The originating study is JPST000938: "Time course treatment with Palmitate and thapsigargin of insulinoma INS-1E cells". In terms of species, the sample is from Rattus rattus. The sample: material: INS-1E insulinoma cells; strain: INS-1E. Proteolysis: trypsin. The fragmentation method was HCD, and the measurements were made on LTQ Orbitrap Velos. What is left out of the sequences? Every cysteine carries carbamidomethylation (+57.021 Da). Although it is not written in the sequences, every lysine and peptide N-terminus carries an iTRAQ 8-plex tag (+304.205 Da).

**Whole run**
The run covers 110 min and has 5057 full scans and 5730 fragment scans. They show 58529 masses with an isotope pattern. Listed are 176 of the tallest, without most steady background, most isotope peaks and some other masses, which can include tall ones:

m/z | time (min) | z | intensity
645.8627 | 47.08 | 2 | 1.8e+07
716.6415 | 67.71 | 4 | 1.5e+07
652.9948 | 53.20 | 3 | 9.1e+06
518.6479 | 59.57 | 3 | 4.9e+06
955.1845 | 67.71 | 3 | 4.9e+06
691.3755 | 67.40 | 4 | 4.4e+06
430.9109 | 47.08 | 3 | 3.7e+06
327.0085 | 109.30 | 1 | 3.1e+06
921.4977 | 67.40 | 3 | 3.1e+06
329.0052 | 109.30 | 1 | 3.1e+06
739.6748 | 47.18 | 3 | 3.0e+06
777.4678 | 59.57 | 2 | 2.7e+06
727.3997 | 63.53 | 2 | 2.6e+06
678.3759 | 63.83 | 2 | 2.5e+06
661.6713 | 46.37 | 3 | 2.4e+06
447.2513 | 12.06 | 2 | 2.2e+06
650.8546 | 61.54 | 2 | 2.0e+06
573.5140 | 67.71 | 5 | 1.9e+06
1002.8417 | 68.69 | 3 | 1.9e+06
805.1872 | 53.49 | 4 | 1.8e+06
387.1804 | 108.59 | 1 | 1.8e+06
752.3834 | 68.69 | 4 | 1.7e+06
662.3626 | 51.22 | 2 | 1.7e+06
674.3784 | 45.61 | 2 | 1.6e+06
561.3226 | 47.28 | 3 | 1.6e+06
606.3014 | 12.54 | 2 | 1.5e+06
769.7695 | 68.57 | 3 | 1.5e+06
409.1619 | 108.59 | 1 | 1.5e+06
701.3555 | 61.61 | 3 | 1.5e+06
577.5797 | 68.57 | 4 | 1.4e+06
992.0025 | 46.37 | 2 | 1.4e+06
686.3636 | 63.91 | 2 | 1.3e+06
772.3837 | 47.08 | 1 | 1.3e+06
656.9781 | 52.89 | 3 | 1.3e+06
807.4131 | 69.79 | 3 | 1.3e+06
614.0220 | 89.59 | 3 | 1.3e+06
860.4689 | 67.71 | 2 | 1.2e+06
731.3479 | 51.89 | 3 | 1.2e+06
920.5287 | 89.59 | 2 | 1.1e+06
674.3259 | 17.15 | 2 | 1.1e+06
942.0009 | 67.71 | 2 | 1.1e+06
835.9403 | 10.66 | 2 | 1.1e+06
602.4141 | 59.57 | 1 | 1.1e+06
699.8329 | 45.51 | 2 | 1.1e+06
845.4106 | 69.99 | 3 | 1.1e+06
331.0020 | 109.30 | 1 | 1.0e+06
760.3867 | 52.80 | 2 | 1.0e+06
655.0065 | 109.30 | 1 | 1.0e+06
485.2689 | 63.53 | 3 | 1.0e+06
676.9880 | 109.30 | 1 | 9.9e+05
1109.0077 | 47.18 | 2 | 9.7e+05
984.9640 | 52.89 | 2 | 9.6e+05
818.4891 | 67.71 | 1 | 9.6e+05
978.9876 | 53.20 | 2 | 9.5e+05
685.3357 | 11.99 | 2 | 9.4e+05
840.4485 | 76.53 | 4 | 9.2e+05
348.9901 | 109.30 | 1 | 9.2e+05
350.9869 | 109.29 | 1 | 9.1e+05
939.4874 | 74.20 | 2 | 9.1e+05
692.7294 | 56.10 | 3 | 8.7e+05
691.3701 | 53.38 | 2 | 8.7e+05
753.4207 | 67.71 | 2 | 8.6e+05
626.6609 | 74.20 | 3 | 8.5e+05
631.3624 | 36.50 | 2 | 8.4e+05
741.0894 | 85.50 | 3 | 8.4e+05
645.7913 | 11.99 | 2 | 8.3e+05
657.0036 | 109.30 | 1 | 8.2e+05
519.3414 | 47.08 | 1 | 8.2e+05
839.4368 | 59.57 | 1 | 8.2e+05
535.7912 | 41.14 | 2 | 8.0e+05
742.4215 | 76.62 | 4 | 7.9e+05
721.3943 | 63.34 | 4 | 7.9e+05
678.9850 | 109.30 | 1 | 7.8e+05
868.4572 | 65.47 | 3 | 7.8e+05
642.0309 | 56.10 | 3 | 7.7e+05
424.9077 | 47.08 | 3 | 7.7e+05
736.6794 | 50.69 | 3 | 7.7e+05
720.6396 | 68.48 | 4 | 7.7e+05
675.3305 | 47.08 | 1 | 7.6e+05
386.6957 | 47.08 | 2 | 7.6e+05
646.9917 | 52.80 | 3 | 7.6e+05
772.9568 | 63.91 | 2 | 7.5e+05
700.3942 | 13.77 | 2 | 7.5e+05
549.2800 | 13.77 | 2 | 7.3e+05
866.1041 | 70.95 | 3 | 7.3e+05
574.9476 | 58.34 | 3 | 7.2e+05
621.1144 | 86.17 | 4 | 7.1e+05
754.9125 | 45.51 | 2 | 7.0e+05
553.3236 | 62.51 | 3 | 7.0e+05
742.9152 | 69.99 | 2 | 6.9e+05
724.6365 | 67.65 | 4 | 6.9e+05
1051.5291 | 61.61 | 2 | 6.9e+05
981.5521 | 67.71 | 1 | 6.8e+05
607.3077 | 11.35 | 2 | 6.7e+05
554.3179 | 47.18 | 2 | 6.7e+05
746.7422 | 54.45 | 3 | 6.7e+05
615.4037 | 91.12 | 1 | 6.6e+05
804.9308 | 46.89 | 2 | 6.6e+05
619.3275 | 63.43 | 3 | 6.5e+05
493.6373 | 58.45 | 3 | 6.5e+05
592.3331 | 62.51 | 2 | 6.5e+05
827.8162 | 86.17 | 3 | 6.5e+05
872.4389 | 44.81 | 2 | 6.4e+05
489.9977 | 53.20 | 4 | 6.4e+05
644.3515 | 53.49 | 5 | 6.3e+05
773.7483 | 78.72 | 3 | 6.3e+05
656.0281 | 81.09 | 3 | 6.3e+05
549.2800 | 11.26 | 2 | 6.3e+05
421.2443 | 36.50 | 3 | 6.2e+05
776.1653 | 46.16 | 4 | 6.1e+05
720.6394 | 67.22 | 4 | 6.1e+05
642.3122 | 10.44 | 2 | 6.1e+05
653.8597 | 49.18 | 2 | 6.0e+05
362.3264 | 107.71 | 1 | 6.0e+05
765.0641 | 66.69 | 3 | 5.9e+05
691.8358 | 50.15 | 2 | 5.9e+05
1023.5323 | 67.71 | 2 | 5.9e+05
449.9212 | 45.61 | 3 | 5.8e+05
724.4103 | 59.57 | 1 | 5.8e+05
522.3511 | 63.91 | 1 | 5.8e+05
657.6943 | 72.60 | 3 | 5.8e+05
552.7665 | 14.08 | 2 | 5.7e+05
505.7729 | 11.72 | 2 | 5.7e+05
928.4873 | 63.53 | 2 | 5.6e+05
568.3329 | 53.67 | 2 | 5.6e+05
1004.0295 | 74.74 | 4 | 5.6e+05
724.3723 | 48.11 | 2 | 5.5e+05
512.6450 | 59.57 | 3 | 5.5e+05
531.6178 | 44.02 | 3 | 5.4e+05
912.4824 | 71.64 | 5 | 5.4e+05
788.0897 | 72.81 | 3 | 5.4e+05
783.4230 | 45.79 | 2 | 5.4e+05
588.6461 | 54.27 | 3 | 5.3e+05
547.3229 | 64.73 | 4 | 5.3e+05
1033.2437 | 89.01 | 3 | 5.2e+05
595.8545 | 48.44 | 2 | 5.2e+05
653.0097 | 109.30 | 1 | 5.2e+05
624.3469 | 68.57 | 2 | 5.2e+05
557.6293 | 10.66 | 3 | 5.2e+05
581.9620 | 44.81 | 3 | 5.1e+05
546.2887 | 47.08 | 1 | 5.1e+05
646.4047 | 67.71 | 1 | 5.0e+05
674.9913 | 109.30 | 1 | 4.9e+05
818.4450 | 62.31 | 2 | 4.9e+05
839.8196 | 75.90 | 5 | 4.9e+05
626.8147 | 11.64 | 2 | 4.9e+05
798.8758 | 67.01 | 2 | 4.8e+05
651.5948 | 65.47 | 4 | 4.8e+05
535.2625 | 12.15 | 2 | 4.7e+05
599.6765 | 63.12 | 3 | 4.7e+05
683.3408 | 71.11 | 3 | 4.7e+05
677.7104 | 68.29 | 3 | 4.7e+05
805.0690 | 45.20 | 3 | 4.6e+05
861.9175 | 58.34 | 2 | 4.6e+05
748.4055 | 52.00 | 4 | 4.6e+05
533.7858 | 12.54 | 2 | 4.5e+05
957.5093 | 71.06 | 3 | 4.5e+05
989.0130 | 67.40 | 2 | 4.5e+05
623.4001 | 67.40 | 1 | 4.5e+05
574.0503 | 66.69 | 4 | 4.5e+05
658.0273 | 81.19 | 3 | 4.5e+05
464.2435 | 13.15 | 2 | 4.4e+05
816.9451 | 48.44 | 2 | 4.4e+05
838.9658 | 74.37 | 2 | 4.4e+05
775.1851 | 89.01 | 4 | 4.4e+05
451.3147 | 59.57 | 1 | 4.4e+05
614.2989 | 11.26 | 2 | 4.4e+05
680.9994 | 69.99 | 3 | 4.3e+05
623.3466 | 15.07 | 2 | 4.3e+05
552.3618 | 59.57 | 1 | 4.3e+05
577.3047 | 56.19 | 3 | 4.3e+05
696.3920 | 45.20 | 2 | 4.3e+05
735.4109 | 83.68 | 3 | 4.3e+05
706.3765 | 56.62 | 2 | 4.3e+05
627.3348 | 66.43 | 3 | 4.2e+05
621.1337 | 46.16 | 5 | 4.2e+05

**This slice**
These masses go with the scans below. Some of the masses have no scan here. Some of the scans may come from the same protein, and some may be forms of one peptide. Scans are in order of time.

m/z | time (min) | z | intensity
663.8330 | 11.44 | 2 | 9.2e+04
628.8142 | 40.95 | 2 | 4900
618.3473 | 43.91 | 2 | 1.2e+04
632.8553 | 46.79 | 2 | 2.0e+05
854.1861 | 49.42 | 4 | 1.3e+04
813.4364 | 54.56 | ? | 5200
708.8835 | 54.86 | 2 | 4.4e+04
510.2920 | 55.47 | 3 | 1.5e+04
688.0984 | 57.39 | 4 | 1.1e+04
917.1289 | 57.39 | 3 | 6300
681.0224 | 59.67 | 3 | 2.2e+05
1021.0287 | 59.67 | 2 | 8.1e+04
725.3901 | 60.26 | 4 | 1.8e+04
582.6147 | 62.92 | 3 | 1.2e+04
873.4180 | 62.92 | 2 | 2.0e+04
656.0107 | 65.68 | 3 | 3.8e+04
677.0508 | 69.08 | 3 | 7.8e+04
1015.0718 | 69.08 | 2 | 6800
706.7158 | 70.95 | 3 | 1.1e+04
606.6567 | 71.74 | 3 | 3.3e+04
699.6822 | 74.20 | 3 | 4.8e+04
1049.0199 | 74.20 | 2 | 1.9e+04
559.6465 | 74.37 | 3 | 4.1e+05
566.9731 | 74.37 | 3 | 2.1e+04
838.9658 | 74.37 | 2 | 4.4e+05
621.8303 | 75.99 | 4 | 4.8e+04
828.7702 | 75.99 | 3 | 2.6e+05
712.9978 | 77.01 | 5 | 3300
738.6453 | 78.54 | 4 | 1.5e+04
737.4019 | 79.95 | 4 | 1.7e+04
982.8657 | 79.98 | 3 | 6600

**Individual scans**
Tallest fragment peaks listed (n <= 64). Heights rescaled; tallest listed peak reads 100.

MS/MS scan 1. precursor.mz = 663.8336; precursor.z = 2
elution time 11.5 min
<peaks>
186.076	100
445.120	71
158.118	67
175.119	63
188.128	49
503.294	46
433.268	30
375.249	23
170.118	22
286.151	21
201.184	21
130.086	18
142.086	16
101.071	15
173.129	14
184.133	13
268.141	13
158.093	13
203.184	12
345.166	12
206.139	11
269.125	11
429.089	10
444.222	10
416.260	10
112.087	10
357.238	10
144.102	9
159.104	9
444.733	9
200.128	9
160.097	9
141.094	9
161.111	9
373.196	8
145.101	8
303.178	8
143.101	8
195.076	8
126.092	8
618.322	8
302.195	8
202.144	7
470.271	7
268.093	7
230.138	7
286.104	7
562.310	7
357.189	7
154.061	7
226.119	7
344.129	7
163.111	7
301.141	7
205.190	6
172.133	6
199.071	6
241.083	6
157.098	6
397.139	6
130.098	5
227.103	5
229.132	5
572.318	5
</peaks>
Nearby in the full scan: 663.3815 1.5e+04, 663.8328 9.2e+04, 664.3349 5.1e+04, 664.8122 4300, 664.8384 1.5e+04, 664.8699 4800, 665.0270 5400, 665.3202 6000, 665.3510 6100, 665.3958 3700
Sequence: QEM(+15.99)DSLQR
Confidence: confident
Ion assignments: immonium Q at 101.07, immonium R-NH3 at 112.09, y1-NH3 at 158.09, y1 at 175.12, y2-NH3 at 286.15, y2 at 303.18, y3 at 416.26, b1 at 433.27, y4 at 503.29, b2 at 562.31, y5 at 618.32

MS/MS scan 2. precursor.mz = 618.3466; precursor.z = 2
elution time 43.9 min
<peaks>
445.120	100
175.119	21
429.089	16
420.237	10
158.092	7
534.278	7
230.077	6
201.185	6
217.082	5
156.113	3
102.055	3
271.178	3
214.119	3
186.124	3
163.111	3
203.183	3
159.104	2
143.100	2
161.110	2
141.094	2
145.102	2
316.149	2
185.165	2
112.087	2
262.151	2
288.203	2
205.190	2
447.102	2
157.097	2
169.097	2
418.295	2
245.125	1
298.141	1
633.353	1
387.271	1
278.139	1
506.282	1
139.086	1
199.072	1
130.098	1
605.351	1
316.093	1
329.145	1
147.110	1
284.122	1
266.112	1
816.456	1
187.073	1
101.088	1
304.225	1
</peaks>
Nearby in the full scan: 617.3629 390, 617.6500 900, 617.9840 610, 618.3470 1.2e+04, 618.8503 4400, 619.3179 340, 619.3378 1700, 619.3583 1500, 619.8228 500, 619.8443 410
Sequence: DNVSEVLR
Confidence: probable
Ion assignments: immonium E at 102.06, immonium R-NH3 at 112.09, y1-NH3 at 158.09, y1 at 175.12, y2-NH3 at 271.18, y2 at 288.20, int VSE-H2O at 298.14, int VSE at 316.15, y3 at 387.27, b1 at 420.24, a2 at 506.28, b2 at 534.28, a3 at 605.35, b3 at 633.35, y7 at 816.46

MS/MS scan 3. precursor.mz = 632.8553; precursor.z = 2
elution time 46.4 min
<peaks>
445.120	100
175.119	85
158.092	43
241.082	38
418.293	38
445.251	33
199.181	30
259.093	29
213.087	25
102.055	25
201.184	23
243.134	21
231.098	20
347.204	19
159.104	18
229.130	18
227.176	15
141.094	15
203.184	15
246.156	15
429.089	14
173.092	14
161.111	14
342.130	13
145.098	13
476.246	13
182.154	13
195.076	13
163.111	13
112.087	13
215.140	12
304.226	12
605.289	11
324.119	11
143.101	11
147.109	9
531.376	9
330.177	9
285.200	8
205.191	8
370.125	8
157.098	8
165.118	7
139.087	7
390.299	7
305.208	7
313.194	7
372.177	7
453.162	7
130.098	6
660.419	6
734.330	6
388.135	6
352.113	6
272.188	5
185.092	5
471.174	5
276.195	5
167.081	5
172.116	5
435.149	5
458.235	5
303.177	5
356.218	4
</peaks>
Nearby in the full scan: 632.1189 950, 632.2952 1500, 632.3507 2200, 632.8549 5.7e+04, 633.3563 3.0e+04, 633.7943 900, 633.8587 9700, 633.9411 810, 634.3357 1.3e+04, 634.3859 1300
Sequence: LIEEETAR
Confidence: confident
Ion assignments: immonium E at 102.06, immonium R-NH3 at 112.09, y1-NH3 at 158.09, y1 at 175.12, y2-NH3 at 229.13, y2 at 246.16, cleaved tag at 305.21, y3-NH3 at 330.18, y3 at 347.20, int EEE-H2O at 370.13, int IEE at 372.18, int EEE at 388.14, a1 at 390.30, b1 at 418.29, y4-H2O at 458.24, y4 at 476.25, b2 at 531.38, y5 at 605.29, b3 at 660.42, y6 at 734.33

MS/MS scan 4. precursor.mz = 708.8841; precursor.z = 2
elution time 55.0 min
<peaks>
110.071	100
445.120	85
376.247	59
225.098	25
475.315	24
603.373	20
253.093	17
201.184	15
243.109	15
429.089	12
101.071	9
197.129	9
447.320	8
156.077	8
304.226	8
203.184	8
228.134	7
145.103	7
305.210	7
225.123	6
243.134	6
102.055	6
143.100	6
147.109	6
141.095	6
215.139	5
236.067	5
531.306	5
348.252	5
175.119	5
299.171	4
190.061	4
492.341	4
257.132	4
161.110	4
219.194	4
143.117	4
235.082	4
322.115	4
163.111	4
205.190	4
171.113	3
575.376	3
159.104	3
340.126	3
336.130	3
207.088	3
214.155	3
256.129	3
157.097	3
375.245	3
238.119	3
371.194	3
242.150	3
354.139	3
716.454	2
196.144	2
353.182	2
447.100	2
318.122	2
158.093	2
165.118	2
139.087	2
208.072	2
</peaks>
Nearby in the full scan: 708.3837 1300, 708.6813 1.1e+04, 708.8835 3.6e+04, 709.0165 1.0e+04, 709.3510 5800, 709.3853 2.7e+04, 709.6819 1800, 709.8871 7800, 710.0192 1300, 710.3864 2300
Sequence: AVQLELTDHS
Confidence: confident
Ion assignments: immonium Q at 101.07, immonium E at 102.06, immonium H at 110.07, int LT-H2O at 197.13, int QL-CO at 214.16, int LT at 215.14, y2-H2O at 225.10, int LE-H2O at 225.12, int VQ at 228.13, int QL at 242.15, y2 at 243.11, int LE at 243.13, int DH at 253.09, cleaved tag at 305.21, int TDH-H2O at 336.13, y3-H2O at 340.13, a1 at 348.25, int QLE-H2O at 353.18, int TDH at 354.14, int QLE at 371.19, b1 at 376.25, a2 at 447.32, b2 at 475.32, a3 at 575.38, b3 at 603.37, b4 at 716.45

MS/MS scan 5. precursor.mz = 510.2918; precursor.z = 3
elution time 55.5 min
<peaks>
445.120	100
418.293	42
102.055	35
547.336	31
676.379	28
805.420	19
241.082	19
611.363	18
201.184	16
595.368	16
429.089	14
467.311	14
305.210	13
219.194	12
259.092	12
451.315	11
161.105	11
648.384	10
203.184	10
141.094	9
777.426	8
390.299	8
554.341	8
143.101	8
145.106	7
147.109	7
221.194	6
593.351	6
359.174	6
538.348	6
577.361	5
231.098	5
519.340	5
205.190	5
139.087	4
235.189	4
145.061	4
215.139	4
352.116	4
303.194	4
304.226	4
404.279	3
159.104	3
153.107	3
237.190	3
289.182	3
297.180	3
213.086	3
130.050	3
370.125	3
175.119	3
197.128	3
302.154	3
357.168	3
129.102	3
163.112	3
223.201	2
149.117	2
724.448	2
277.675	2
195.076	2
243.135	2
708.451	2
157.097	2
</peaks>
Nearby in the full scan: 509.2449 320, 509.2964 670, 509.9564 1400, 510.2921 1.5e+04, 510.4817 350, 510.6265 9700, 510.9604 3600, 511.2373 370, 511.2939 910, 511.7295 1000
Sequence: unassigned

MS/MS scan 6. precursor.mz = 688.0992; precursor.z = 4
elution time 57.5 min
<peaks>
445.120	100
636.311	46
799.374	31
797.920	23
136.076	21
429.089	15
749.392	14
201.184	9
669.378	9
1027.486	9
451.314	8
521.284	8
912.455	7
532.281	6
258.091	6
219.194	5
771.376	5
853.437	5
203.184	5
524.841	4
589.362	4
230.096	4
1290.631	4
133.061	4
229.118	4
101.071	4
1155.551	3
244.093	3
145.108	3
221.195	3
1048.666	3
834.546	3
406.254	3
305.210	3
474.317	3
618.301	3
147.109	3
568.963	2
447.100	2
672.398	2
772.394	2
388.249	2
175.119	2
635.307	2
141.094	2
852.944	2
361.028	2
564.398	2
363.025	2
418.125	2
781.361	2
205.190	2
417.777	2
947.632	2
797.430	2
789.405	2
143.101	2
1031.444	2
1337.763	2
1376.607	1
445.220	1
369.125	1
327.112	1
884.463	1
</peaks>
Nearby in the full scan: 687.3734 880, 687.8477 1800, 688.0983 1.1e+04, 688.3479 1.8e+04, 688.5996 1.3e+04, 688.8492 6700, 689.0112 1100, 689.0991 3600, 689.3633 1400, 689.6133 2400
Sequence: TDDYLDQPCCETINRIK
Confidence: confident
Ion assignments: immonium Q at 101.07, immonium Y at 136.08, int LD at 229.12, int PC-CO at 230.10, int DQ at 244.09, int PC at 258.09, cleaved tag at 305.21, b1 at 406.25, y4^2 at 417.78, int PCC at 418.13, y1 at 451.31, y5^2 at 474.32, b2 at 521.28, y6^2 at 524.84, y10^3 at 532.28, y2 at 564.40, y7^2 at 589.36, b3-H2O at 618.30, b3 at 636.31, y8^2 at 669.38, y9^2 at 749.39, a4 at 771.38, b4-H2O at 781.36, y10-NH3^2 at 789.41, y10^2 at 797.92, b4 at 799.37, y4 at 834.55, y11-H2O^2 at 852.94, y11-NH3^2 at 853.44, a5 at 884.46, b5 at 912.46, y5 at 947.63, b6 at 1027.49, y6 at 1048.67, b7 at 1155.55, y8 at 1337.76

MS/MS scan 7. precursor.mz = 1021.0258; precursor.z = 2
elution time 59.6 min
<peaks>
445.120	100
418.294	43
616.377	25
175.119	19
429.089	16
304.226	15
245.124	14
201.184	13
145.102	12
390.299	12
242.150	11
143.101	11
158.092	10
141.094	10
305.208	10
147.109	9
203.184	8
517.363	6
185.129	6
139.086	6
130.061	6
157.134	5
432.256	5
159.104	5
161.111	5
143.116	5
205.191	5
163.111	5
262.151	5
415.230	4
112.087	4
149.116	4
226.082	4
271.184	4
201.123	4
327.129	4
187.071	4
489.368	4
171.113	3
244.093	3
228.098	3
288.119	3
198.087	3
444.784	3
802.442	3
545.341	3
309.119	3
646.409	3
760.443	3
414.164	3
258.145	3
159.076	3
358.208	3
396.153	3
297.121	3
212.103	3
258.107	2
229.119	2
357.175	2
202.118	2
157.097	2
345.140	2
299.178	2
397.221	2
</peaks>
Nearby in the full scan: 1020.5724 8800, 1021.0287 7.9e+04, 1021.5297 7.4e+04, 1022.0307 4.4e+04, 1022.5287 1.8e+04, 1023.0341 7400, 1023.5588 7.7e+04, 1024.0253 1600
Sequence: LVENM(+15.99)SSGTADALGLSR
Confidence: confident
Ion assignments: immonium R-NH3 at 112.09, y1-NH3 at 158.09, y1 at 175.12, int ALG at 242.15, y2-NH3 at 245.12, int ADA at 258.11, int GLS at 258.15, y2 at 262.15, int TAD at 288.12, cleaved tag at 305.21, int GTAD at 345.14, int DALG at 357.18, y3-NH3 at 358.21, a1 at 390.30, y4-NH3 at 415.23, b1 at 418.29, y4 at 432.26, a2 at 489.37, b2 at 517.36, y5 at 545.34, y6 at 616.38, b3 at 646.41, b4 at 760.44, y8 at 802.44

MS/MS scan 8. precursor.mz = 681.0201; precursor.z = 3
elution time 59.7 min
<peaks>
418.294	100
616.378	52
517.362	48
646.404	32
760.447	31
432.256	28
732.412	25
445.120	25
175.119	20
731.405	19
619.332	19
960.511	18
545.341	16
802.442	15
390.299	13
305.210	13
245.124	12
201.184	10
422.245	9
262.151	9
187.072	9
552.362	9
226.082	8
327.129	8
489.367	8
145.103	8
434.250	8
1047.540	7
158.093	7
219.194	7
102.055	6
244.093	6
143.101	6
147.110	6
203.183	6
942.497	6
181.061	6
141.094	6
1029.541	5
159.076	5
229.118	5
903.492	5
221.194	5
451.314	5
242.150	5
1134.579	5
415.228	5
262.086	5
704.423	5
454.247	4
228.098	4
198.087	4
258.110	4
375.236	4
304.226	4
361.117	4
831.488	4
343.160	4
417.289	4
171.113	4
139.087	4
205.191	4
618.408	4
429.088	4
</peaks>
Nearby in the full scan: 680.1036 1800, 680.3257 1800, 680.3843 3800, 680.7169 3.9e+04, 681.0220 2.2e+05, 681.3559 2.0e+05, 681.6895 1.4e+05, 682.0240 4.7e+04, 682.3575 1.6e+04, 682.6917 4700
The same neutral mass as scan 7, at another charge and at about the same time. Recurring here: that scan's b3, b4, y1, y2, y4, y5, y6 and y8.
Sequence: LVENM(+15.99)SSGTADALGLSR
Confidence: confident
Ion assignments: immonium E at 102.06, y1-NH3 at 158.09, int GT at 159.08, int LG at 171.11, y1 at 175.12, int AD at 187.07, int EN-H2O at 226.08, int VE at 229.12, int ALG at 242.15, int EN at 244.09, y2-NH3 at 245.12, int ADA at 258.11, int NM(+15.99) at 262.09, y2 at 262.15, cleaved tag at 305.21, int VEN at 343.16, y3 at 375.24, a1 at 390.30, y4-NH3 at 415.23, b1 at 418.29, y4 at 432.26, a2 at 489.37, b2 at 517.36, y5 at 545.34, y6 at 616.38, a3 at 618.41, b3 at 646.40, y7 at 731.41, b4 at 760.45, y8 at 802.44, y9 at 903.49, y10-H2O at 942.50, y10 at 960.51, y11-H2O at 1029.54, y11 at 1047.54, y12 at 1134.58

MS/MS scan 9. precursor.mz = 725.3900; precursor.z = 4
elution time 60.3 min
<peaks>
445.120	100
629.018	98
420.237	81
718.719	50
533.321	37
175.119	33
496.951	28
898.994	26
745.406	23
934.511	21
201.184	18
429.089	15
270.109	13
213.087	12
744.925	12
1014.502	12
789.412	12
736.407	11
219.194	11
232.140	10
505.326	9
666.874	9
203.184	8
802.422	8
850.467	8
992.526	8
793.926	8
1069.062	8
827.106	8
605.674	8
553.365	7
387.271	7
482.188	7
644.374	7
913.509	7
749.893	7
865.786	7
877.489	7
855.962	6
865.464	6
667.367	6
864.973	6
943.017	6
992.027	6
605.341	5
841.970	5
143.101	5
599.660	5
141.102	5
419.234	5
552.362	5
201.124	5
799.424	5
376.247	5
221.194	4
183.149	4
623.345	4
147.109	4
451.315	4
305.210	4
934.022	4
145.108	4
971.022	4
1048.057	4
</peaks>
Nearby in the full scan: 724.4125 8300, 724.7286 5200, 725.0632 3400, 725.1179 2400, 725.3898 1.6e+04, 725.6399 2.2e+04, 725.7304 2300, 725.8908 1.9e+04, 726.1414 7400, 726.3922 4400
Sequence: DLPDGPDAPIDRQQYLRQEVLR
Confidence: confident
Ion assignments: y1 at 175.12, int PD at 213.09, int PDG at 270.11, cleaved tag at 305.21, y3 at 387.27, b1 at 420.24, int PDGPD at 482.19, y11^3 at 496.95, a2 at 505.33, b2 at 533.32, y14^3 at 605.34, y14^3+i at 605.67, y15^3 at 629.02, y5 at 644.37, y10^2 at 666.87, y16^3 at 667.37, y18^3 at 718.72, y11-NH3^2 at 736.41, y11^2 at 744.93, b4 at 745.41, y20^3 at 789.41, y12-NH3^2 at 793.93, b5 at 802.42, y21^3 at 827.11, y13-NH3^2 at 850.47, y14-NH3^2 at 898.99, y15-H2O^2 at 934.02, y15-NH3^2 at 934.51, y15^2 at 943.02, y16-NH3^2 at 992.03, y16-NH3^2+i at 992.53, b7 at 1014.50, y18-NH3^2 at 1069.06

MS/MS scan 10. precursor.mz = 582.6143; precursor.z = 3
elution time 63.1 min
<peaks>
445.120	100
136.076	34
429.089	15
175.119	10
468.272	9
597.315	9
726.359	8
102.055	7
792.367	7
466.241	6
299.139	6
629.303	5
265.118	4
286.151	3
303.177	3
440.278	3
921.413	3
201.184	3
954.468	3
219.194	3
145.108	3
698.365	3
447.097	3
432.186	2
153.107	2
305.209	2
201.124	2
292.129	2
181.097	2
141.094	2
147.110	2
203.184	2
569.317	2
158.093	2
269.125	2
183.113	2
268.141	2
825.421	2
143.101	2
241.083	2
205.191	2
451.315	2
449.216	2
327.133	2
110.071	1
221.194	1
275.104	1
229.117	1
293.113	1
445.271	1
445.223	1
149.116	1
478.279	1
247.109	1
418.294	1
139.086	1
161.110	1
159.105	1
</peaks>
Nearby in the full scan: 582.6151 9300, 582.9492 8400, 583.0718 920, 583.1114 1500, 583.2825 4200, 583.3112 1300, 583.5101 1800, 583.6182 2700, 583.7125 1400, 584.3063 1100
Sequence: YEEVEYYYQR
Confidence: confident
Ion assignments: immonium E at 102.06, immonium Y at 136.08, y1-NH3 at 158.09, y1 at 175.12, y2-NH3 at 286.15, y2 at 303.18, cleaved tag at 305.21, a1 at 440.28, y3-NH3 at 449.22, y3 at 466.24, b1 at 468.27, a2 at 569.32, b2 at 597.32, y4 at 629.30, a3 at 698.37, b3 at 726.36, y5 at 792.37, b4 at 825.42, y6 at 921.41, b5 at 954.47

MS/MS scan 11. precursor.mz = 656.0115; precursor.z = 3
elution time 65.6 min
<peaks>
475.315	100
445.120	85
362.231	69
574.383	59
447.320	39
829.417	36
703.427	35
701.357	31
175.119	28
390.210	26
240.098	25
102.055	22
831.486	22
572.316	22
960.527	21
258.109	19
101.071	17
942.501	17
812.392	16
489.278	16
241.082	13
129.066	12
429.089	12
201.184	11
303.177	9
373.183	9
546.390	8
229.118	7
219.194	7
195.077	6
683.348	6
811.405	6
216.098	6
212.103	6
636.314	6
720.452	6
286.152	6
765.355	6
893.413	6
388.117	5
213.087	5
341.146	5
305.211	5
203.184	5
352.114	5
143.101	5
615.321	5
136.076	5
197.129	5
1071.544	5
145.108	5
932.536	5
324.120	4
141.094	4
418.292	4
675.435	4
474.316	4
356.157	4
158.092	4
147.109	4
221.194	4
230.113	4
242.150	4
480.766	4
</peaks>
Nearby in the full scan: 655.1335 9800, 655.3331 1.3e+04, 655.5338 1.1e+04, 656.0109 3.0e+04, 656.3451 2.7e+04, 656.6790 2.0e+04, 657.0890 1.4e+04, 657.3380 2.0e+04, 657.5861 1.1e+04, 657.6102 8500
Sequence: GIVEQEIQEM(+15.99)VSQR
Confidence: confident
Ion assignments: immonium Q at 101.07, immonium E at 102.06, y1-NH3 at 158.09, y1 at 175.12, int SQ at 216.10, int VE at 229.12, int EQ-CO at 230.11, int EQ-H2O at 240.10, int IQ at 242.15, int EQ at 258.11, y2-NH3 at 286.15, y2 at 303.18, cleaved tag at 305.21, b1 at 362.23, y3-NH3 at 373.18, y3 at 390.21, a2 at 447.32, b2 at 475.32, y4 at 489.28, a3 at 546.39, y5-CH4SO at 572.32, b3 at 574.38, y5 at 636.31, a4 at 675.44, y6-CH4SO at 701.36, b4 at 703.43, y6 at 765.36, y7-CH4SO at 829.42, b5 at 831.49, y7 at 893.41, a6 at 932.54, y8-CH4SO at 942.50, b6 at 960.53, y9-CH4SO at 1071.54

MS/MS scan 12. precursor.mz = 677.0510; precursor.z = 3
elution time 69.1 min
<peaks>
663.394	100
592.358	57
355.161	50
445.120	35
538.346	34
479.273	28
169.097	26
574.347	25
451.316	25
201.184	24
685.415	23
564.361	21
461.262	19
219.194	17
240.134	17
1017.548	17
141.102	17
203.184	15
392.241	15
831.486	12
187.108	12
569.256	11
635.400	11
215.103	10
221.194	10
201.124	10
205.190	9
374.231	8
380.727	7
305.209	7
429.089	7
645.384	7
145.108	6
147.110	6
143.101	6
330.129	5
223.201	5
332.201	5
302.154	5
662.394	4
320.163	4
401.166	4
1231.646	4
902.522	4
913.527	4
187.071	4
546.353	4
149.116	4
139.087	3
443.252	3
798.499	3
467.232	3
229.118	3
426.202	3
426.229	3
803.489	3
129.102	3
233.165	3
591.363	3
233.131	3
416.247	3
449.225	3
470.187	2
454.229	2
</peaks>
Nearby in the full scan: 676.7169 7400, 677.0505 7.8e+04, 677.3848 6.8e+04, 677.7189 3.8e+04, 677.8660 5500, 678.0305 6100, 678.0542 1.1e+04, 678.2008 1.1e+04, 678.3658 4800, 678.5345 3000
Sequence: SSLAPAADVDIFSK
Confidence: confident
Ion assignments: int AP-CO at 141.10, int AP at 169.10, int AD at 187.07, int DV-CO at 187.11, int SL at 201.12, int DV at 215.10, int DI at 229.12, int APA at 240.13, cleaved tag at 305.21, int DVD at 330.13, int PAAD at 355.16, b1 at 392.24, int ADVD at 401.17, y1 at 451.32, int PAADV at 454.23, b2-H2O at 461.26, b2 at 479.27, y2 at 538.35, a3 at 564.36, int PAADVD at 569.26, b3-H2O at 574.35, b3 at 592.36, a4 at 635.40, b4-H2O at 645.38, b4 at 663.39, y3 at 685.42, y4 at 798.50, a6 at 803.49, b6 at 831.49, b7 at 902.52, y5 at 913.53, b8 at 1017.55, b10 at 1231.65

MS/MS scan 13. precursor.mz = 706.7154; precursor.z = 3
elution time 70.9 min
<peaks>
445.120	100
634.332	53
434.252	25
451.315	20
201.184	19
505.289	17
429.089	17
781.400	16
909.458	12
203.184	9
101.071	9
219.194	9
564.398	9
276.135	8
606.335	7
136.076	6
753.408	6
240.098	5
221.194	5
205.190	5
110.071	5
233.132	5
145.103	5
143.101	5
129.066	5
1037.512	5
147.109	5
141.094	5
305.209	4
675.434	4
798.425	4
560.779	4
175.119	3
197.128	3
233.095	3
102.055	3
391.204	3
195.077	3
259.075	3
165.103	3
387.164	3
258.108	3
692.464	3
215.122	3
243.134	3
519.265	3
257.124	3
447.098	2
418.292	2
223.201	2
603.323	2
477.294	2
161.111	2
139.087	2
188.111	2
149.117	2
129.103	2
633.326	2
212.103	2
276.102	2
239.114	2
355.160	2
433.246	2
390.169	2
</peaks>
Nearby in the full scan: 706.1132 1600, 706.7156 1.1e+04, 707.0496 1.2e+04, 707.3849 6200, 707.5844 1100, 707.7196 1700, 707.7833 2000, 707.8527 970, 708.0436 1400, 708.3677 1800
Sequence: EAEFQQM(+15.99)LEQLK
Confidence: confident
Ion assignments: immonium Q at 101.07, immonium E at 102.06, cleaved tag at 305.21, int M(+15.99)LE at 390.17, b1 at 434.25, y1 at 451.32, a2 at 477.29, b2 at 505.29, y2 at 564.40, a3 at 606.34, b3 at 634.33, y3-NH3 at 675.43, a4 at 753.41, b4 at 781.40, y10-H2O^2 at 798.43, b5 at 909.46, b6 at 1037.51

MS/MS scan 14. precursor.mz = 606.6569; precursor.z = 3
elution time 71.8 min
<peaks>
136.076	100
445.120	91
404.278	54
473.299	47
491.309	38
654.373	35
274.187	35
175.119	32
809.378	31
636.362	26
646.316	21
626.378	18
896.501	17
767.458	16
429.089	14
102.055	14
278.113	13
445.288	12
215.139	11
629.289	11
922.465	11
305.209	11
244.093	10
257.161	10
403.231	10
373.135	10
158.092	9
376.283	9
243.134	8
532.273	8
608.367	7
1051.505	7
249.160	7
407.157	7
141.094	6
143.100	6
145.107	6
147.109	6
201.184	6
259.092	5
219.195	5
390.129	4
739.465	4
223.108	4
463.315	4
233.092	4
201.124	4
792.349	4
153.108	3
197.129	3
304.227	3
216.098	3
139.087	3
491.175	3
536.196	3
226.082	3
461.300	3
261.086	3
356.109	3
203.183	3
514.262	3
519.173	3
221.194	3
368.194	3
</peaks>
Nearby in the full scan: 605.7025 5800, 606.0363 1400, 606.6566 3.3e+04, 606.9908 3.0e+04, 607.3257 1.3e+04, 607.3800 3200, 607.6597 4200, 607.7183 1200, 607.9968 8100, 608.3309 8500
Sequence: VSYLEIYNEEVR
Confidence: confident
Ion assignments: immonium E at 102.06, immonium Y at 136.08, y1-NH3 at 158.09, y1 at 175.12, int LE-CO at 215.14, int NE-CO at 216.10, int NE-H2O at 226.08, int LE at 243.13, int NE at 244.09, y2-NH3 at 257.16, int EE at 259.09, y2 at 274.19, int YN at 278.11, cleaved tag at 305.21, int NEE at 373.14, a1 at 376.28, y3 at 403.23, b1 at 404.28, int YNE at 407.16, a2 at 463.32, b2-H2O at 473.30, b2 at 491.31, y4-H2O at 514.26, y4 at 532.27, int YNEE at 536.20, a3 at 626.38, y5-NH3 at 629.29, b3-H2O at 636.36, y5 at 646.32, b3 at 654.37, a4 at 739.47, b4 at 767.46, y6-NH3 at 792.35, y6 at 809.38, b5 at 896.50, y7 at 922.47, y8 at 1051.51

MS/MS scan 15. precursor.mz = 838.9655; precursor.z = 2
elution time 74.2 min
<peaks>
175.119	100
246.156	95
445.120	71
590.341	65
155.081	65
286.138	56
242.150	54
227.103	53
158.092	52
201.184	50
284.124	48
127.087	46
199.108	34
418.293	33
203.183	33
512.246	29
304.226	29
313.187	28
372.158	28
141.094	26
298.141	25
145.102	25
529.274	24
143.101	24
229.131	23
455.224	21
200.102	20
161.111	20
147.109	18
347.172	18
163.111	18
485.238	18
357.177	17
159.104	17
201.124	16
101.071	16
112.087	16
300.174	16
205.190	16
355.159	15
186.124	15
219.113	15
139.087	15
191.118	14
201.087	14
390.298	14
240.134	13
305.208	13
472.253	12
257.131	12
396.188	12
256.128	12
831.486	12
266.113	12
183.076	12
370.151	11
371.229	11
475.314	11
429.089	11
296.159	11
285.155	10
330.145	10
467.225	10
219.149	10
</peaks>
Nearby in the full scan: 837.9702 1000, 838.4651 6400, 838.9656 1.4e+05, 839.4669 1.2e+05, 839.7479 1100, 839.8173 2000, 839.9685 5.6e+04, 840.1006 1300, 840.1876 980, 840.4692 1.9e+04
Sequence: IGDLQAFVGPEAR
Confidence: confident
Ion assignments: immonium Q at 101.07, immonium R-NH3 at 112.09, y1-NH3 at 158.09, y1 at 175.12, y2-NH3 at 229.13, y2 at 246.16, int GPE-H2O at 266.11, int GPE at 284.12, int GDL at 286.14, int PEA at 298.14, cleaved tag at 305.21, int LQA at 313.19, int QAF at 347.17, int GPEA at 355.16, int DLQ at 357.18, a1 at 390.30, b1 at 418.29, y4-NH3 at 455.22, y4 at 472.25, b2 at 475.31, y5-NH3 at 512.25, y5 at 529.27, b3 at 590.34, b5 at 831.49

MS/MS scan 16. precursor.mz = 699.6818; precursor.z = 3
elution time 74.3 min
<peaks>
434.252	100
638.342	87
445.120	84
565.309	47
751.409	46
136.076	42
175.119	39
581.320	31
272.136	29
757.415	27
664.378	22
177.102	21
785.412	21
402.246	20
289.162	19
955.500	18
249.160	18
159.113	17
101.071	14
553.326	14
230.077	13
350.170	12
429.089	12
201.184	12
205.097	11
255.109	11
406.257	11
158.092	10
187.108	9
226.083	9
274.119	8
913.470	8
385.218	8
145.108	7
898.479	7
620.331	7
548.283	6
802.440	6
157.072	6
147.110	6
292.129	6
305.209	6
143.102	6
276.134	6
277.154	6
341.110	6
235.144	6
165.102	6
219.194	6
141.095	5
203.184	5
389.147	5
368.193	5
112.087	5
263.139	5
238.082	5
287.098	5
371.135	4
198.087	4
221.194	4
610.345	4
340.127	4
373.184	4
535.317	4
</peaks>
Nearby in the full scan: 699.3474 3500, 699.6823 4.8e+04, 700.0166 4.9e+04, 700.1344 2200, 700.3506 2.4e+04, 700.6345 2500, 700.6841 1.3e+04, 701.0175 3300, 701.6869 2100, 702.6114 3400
Sequence: EFGFQNN(+0.98)GFSVYINR
Confidence: probable
Other candidates: EFGFQN(+0.98)NGFSVYINR (unlikely)
Ion assignments (first sequence): immonium Q at 101.07, immonium R-NH3 at 112.09, immonium Y at 136.08, y1-NH3 at 158.09, int SV-CO at 159.11, y1 at 175.12, int FG-CO at 177.10, int SV at 187.11, int FG at 205.10, int NN(+0.98) at 230.08, int VY-CO at 235.14, int YI-CO at 249.16, int VY at 263.14, y2-NH3 at 272.14, int GFS-H2O at 274.12, int FQ at 276.13, int YI at 277.15, int NN(+0.98)G at 287.10, y2 at 289.16, int GFS at 292.13, cleaved tag at 305.21, int SVY at 350.17, y3-NH3 at 385.22, y3 at 402.25, a1 at 406.26, b1 at 434.25, y4-NH3 at 548.28, a2 at 553.33, y4 at 565.31, b2 at 581.32, a3 at 610.35, b3-H2O at 620.33, b3 at 638.34, y5 at 664.38, y6 at 751.41, a4 at 757.42, b4 at 785.41, y7 at 898.48, b5 at 913.47, y8 at 955.50

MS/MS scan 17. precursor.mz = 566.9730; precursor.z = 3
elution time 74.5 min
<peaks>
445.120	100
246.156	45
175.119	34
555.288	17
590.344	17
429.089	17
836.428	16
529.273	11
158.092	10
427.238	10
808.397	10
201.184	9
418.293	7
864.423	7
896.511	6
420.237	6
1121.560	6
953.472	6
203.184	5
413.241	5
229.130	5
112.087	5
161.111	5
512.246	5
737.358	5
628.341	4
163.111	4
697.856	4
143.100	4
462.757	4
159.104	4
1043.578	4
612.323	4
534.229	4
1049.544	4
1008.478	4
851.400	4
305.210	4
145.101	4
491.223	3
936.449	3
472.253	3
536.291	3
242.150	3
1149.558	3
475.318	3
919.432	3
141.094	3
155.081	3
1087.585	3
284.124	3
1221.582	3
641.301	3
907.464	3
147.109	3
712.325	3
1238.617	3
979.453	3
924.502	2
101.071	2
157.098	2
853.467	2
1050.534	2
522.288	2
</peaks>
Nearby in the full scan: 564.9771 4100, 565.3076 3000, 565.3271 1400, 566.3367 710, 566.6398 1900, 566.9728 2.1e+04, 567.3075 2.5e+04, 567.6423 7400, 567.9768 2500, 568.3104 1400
Against scan 15, this peptide measures about 21.98 Da heavier. Shared peaks include that scan's b1, b2, y1, y2, y4 and y5. Shifted by that mass: that scan's b3 to 612.32, b5 to 853.47.
Sequence: IGDLQAFVGPEAR, carrying a sodium ion in place of a proton (+21.982 Da) at an undetermined site
Confidence: probable
Ion assignments: immonium Q at 101.07, immonium R-NH3 at 112.09, y1-NH3 at 158.09, y1 at 175.12, y2-NH3 at 229.13, y2 at 246.16, int GPE at 284.12, cleaved tag at 305.21, b1 at 418.29, y4 at 472.25, b2 at 475.32, y5-NH3 at 512.25, y5 at 529.27, b3 at 612.32, y6 at 628.34, y12^2 at 641.30, b5-NH3 at 836.43, b5 at 853.47, a6 at 896.51, b6-NH3 at 907.46, b6 at 924.50, y10 at 1087.59

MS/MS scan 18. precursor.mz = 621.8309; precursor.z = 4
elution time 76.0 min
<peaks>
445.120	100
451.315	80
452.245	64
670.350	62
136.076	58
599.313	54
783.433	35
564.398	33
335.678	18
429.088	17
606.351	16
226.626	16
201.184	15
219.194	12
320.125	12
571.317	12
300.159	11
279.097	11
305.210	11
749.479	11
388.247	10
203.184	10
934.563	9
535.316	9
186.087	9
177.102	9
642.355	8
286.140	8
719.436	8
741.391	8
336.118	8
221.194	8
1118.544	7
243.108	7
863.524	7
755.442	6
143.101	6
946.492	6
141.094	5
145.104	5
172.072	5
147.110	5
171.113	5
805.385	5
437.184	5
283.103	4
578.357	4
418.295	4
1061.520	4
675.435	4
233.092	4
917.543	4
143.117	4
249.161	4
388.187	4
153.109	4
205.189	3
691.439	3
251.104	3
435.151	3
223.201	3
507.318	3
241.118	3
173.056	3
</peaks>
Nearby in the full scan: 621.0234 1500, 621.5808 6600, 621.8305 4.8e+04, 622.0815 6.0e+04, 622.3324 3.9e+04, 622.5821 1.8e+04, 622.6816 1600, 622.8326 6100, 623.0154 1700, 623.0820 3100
Sequence: M(+15.99)FAIYDGFDGLANGQIK
Confidence: confident
Ion assignments: immonium Y at 136.08, int GL-CO at 143.12, int GL at 171.11, int NG at 172.07, int DG at 173.06, int AN at 186.09, int ANG at 243.11, int YD-CO at 251.10, int YD at 279.10, int DGL at 286.14, cleaved tag at 305.21, int DGF at 320.13, int YDG at 336.12, int DGFD at 435.15, y1 at 451.32, b1 at 452.25, b2-CH4SO at 535.32, y2 at 564.40, a2 at 571.32, b2 at 599.31, b3-CH4SO at 606.35, a3 at 642.36, b3 at 670.35, y3-NH3 at 675.44, b4-CH4SO at 719.44, y4 at 749.48, a4 at 755.44, b4 at 783.43, y5 at 863.52, y6 at 934.56, b5 at 946.49, b6 at 1061.52, b7 at 1118.54

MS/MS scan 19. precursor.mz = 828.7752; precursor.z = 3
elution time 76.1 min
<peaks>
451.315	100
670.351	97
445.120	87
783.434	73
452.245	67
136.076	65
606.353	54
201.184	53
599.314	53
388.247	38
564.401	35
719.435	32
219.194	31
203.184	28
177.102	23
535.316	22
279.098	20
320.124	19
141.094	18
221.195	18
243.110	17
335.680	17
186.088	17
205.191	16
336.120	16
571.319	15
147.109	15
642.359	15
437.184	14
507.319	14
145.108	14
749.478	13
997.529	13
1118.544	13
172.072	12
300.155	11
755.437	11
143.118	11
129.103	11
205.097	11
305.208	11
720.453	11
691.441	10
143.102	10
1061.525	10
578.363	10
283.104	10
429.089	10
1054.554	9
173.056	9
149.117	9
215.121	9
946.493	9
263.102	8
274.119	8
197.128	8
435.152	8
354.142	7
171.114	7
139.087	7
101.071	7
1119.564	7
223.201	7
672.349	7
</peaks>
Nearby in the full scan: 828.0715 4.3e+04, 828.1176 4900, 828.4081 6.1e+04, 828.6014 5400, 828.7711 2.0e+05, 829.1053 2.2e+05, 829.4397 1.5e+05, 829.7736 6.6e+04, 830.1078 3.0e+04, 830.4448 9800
Same neutral mass as scan 18, at another charge and at about the same time. The peaks in common include that scan's b3, b4, b5, b6, b7, y1, y2 and y4.
Sequence: M(+15.99)FAIYDGFDGLANGQIK
Confidence: confident
Ion assignments: immonium Q at 101.07, immonium Y at 136.08, int ANG at 243.11, cleaved tag at 305.21, int DGF at 320.12, int YDG at 336.12, int DGFD at 435.15, y1 at 451.32, b1 at 452.25, b2-CH4SO at 535.32, y2 at 564.40, a2 at 571.32, b2 at 599.31, b3-CH4SO at 606.35, a3 at 642.36, b3 at 670.35, b4-CH4SO at 719.44, y4 at 749.48, a4 at 755.44, b4 at 783.43, b5 at 946.49, b6-CH4SO at 997.53, b7-CH4SO at 1054.55, b6 at 1061.53, b7 at 1118.54, b7+i at 1119.56

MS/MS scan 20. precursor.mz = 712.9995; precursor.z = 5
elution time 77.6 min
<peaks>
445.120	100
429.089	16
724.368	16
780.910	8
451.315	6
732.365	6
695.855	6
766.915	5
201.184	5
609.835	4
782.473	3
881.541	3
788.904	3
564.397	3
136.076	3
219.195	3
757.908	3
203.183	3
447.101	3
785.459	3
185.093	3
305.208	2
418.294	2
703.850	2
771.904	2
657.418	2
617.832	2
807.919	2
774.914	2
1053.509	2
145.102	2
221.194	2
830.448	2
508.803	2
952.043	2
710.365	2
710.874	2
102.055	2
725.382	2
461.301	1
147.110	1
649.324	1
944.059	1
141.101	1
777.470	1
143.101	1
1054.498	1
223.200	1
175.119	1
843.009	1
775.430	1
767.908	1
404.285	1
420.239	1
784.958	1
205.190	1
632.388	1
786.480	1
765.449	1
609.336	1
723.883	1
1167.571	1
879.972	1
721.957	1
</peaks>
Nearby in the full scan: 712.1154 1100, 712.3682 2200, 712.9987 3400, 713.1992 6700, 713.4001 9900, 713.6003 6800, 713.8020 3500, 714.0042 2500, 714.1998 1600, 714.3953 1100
Sequence: no peptide assigned

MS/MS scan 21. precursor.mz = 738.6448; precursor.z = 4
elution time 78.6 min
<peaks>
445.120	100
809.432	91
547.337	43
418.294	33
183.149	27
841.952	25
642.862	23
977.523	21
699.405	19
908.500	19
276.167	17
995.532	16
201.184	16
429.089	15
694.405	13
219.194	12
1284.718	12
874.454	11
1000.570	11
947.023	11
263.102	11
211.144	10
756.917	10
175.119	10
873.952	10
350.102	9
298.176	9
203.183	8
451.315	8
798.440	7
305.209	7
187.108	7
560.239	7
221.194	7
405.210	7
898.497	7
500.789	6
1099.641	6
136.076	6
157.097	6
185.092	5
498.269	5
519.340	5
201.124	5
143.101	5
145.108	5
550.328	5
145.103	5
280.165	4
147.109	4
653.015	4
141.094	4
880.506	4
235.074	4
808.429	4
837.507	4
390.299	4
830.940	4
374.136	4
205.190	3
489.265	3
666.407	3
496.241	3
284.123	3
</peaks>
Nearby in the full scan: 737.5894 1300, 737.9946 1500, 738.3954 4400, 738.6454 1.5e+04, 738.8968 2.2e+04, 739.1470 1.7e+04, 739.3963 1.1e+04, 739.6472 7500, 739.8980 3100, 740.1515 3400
Sequence: LEFDVSPLSM(+15.99)DIGQVYKETR
Confidence: confident
Ion assignments: immonium Y at 136.08, int SP-CO at 157.10, y1 at 175.12, int PL-CO at 183.15, int SP at 185.09, int VS at 187.11, int LS at 201.12, int PL at 211.14, int SM(+15.99) at 235.07, int FD at 263.10, y2 at 276.17, int SPL-H2O at 280.17, int SPL at 298.18, cleaved tag at 305.21, int SM(+15.99)D at 350.10, a1 at 390.30, y3 at 405.21, b1 at 418.29, y5^2 at 500.79, a2 at 519.34, b2 at 547.34, y6^2 at 550.33, int PLSM(+15.99)D at 560.24, y8^2 at 642.86, y14^3 at 653.02, a3 at 666.41, b3 at 694.41, y9^2 at 699.41, y10^2 at 756.92, b4 at 809.43, y4 at 837.51, y12-CH4SO^2 at 841.95, y12^2 at 873.95, y12^2+i at 874.45, a5 at 880.51, b5 at 908.50, b6-H2O at 977.52, b6 at 995.53, y5 at 1000.57, y6 at 1099.64, y8 at 1284.72

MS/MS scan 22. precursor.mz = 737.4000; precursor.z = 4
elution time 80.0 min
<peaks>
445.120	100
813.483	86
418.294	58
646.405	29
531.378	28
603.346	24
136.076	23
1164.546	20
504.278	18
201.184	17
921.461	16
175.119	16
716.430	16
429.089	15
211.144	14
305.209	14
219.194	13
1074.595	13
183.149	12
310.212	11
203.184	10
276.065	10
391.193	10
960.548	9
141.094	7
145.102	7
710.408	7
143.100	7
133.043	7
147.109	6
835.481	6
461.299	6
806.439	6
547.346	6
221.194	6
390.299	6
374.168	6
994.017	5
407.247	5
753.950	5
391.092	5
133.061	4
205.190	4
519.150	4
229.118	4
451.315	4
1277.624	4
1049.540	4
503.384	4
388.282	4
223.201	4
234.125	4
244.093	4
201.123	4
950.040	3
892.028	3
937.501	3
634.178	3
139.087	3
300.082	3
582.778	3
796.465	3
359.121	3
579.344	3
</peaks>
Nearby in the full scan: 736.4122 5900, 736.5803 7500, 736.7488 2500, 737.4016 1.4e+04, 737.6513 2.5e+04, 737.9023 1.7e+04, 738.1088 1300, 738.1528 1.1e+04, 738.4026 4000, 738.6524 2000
Sequence: LLDCDQDLYKNFPLVISER
Confidence: confident
Ion assignments: immonium C(cam) at 133.04, immonium Y at 136.08, y1 at 175.12, int PL-CO at 183.15, int IS at 201.12, int PL at 211.14, int LD at 229.12, int DQ at 244.09, int DC at 276.07, cleaved tag at 305.21, int PLV at 310.21, int DQD at 359.12, y3-NH3 at 374.17, a1 at 390.30, int DCD at 391.09, y3 at 391.19, y7^2 at 407.25, b1 at 418.29, a2 at 503.38, y4 at 504.28, int DCDQ at 519.15, b2 at 531.38, int KN at 547.35, y5 at 603.35, b3 at 646.41, int YKN at 710.41, y6 at 716.43, y10^2 at 753.95, y7-NH3 at 796.47, b4 at 806.44, y7 at 813.48, y11^2 at 835.48, y12^2 at 892.03, b5 at 921.46, y8 at 960.55, b11^2 at 994.02, y9 at 1074.60, b7 at 1164.55, b8 at 1277.62

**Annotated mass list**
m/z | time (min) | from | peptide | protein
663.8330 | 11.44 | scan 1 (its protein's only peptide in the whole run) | QEM(+15.99)DSLQR | Golga3 (rests on one peptide)
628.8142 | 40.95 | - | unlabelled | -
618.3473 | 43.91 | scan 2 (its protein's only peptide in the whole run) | DNVSEVLR | Baz2a (rests on one peptide)
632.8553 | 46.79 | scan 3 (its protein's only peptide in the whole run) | LIEEETAR | Arglu1 (rests on one peptide)
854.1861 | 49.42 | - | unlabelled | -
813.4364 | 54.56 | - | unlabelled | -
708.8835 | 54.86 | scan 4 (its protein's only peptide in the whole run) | AVQLELTDHS | Icoslg (rests on one peptide)
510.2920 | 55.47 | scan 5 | unlabelled | -
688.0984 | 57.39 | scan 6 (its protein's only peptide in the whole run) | TDDYLDQPCCETINRIK | Gdi2 (rests on one peptide)
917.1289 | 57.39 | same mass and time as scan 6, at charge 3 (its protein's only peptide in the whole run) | TDDYLDQPCCETINRIK | Gdi2 (rests on one peptide)
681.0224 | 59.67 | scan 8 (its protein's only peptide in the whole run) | LVENM(+15.99)SSGTADALGLSR | Pick1 (rests on one peptide)
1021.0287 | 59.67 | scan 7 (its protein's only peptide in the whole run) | LVENM(+15.99)SSGTADALGLSR | Pick1 (rests on one peptide)
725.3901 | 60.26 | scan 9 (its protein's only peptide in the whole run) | DLPDGPDAPIDRQQYLRQEVLR | Snap29 (rests on one peptide)
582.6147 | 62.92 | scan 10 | YEEVEYYYQR | Klc1
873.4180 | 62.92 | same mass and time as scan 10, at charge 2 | YEEVEYYYQR | Klc1
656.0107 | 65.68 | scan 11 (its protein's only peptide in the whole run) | GIVEQEIQEM(+15.99)VSQR | Htt (rests on one peptide)
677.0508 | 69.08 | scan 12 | SSLAPAADVDIFSK | RCG55996 (A6IAZ6)
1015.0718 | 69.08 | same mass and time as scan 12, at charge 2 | SSLAPAADVDIFSK | RCG55996 (A6IAZ6)
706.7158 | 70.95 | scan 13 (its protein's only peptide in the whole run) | EAEFQQM(+15.99)LEQLK | Scn3a (or a close relative) (rests on one peptide)
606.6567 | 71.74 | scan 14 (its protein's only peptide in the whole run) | VSYLEIYNEEVR | Kif3a (rests on one peptide)
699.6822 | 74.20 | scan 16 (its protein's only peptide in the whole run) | EFGFQNN(+0.98)GFSVYINR (site uncertain) | Nploc4 (rests on one peptide)
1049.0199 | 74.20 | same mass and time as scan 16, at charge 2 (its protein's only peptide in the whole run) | EFGFQNN(+0.98)GFSVYINR (site uncertain) | Nploc4 (rests on one peptide)
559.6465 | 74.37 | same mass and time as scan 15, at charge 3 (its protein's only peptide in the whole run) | IGDLQAFVGPEAR | Slc3a2 (rests on one peptide)
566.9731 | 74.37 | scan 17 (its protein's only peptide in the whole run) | IGDLQAFVGPEAR with a sodium ion in place of a proton (+21.982 Da) (unlocalised) | Slc3a2 (rests on one peptide)
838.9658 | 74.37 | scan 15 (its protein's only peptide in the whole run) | IGDLQAFVGPEAR | Slc3a2 (rests on one peptide)
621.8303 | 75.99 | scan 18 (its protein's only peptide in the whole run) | M(+15.99)FAIYDGFDGLANGQIK | Pfkp (rests on one peptide)
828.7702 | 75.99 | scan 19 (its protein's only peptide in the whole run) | M(+15.99)FAIYDGFDGLANGQIK | Pfkp (rests on one peptide)
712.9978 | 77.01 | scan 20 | unlabelled | -
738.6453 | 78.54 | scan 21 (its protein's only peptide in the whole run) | LEFDVSPLSM(+15.99)DIGQVYKETR | Aasdhppt (rests on one peptide)
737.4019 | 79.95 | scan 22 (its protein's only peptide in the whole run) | LLDCDQDLYKNFPLVISER | G protein-coupled receptor kinase (A6J244) (rests on one peptide)
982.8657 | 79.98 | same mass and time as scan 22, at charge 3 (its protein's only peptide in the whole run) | LLDCDQDLYKNFPLVISER | G protein-coupled receptor kinase (A6J244) (rests on one peptide)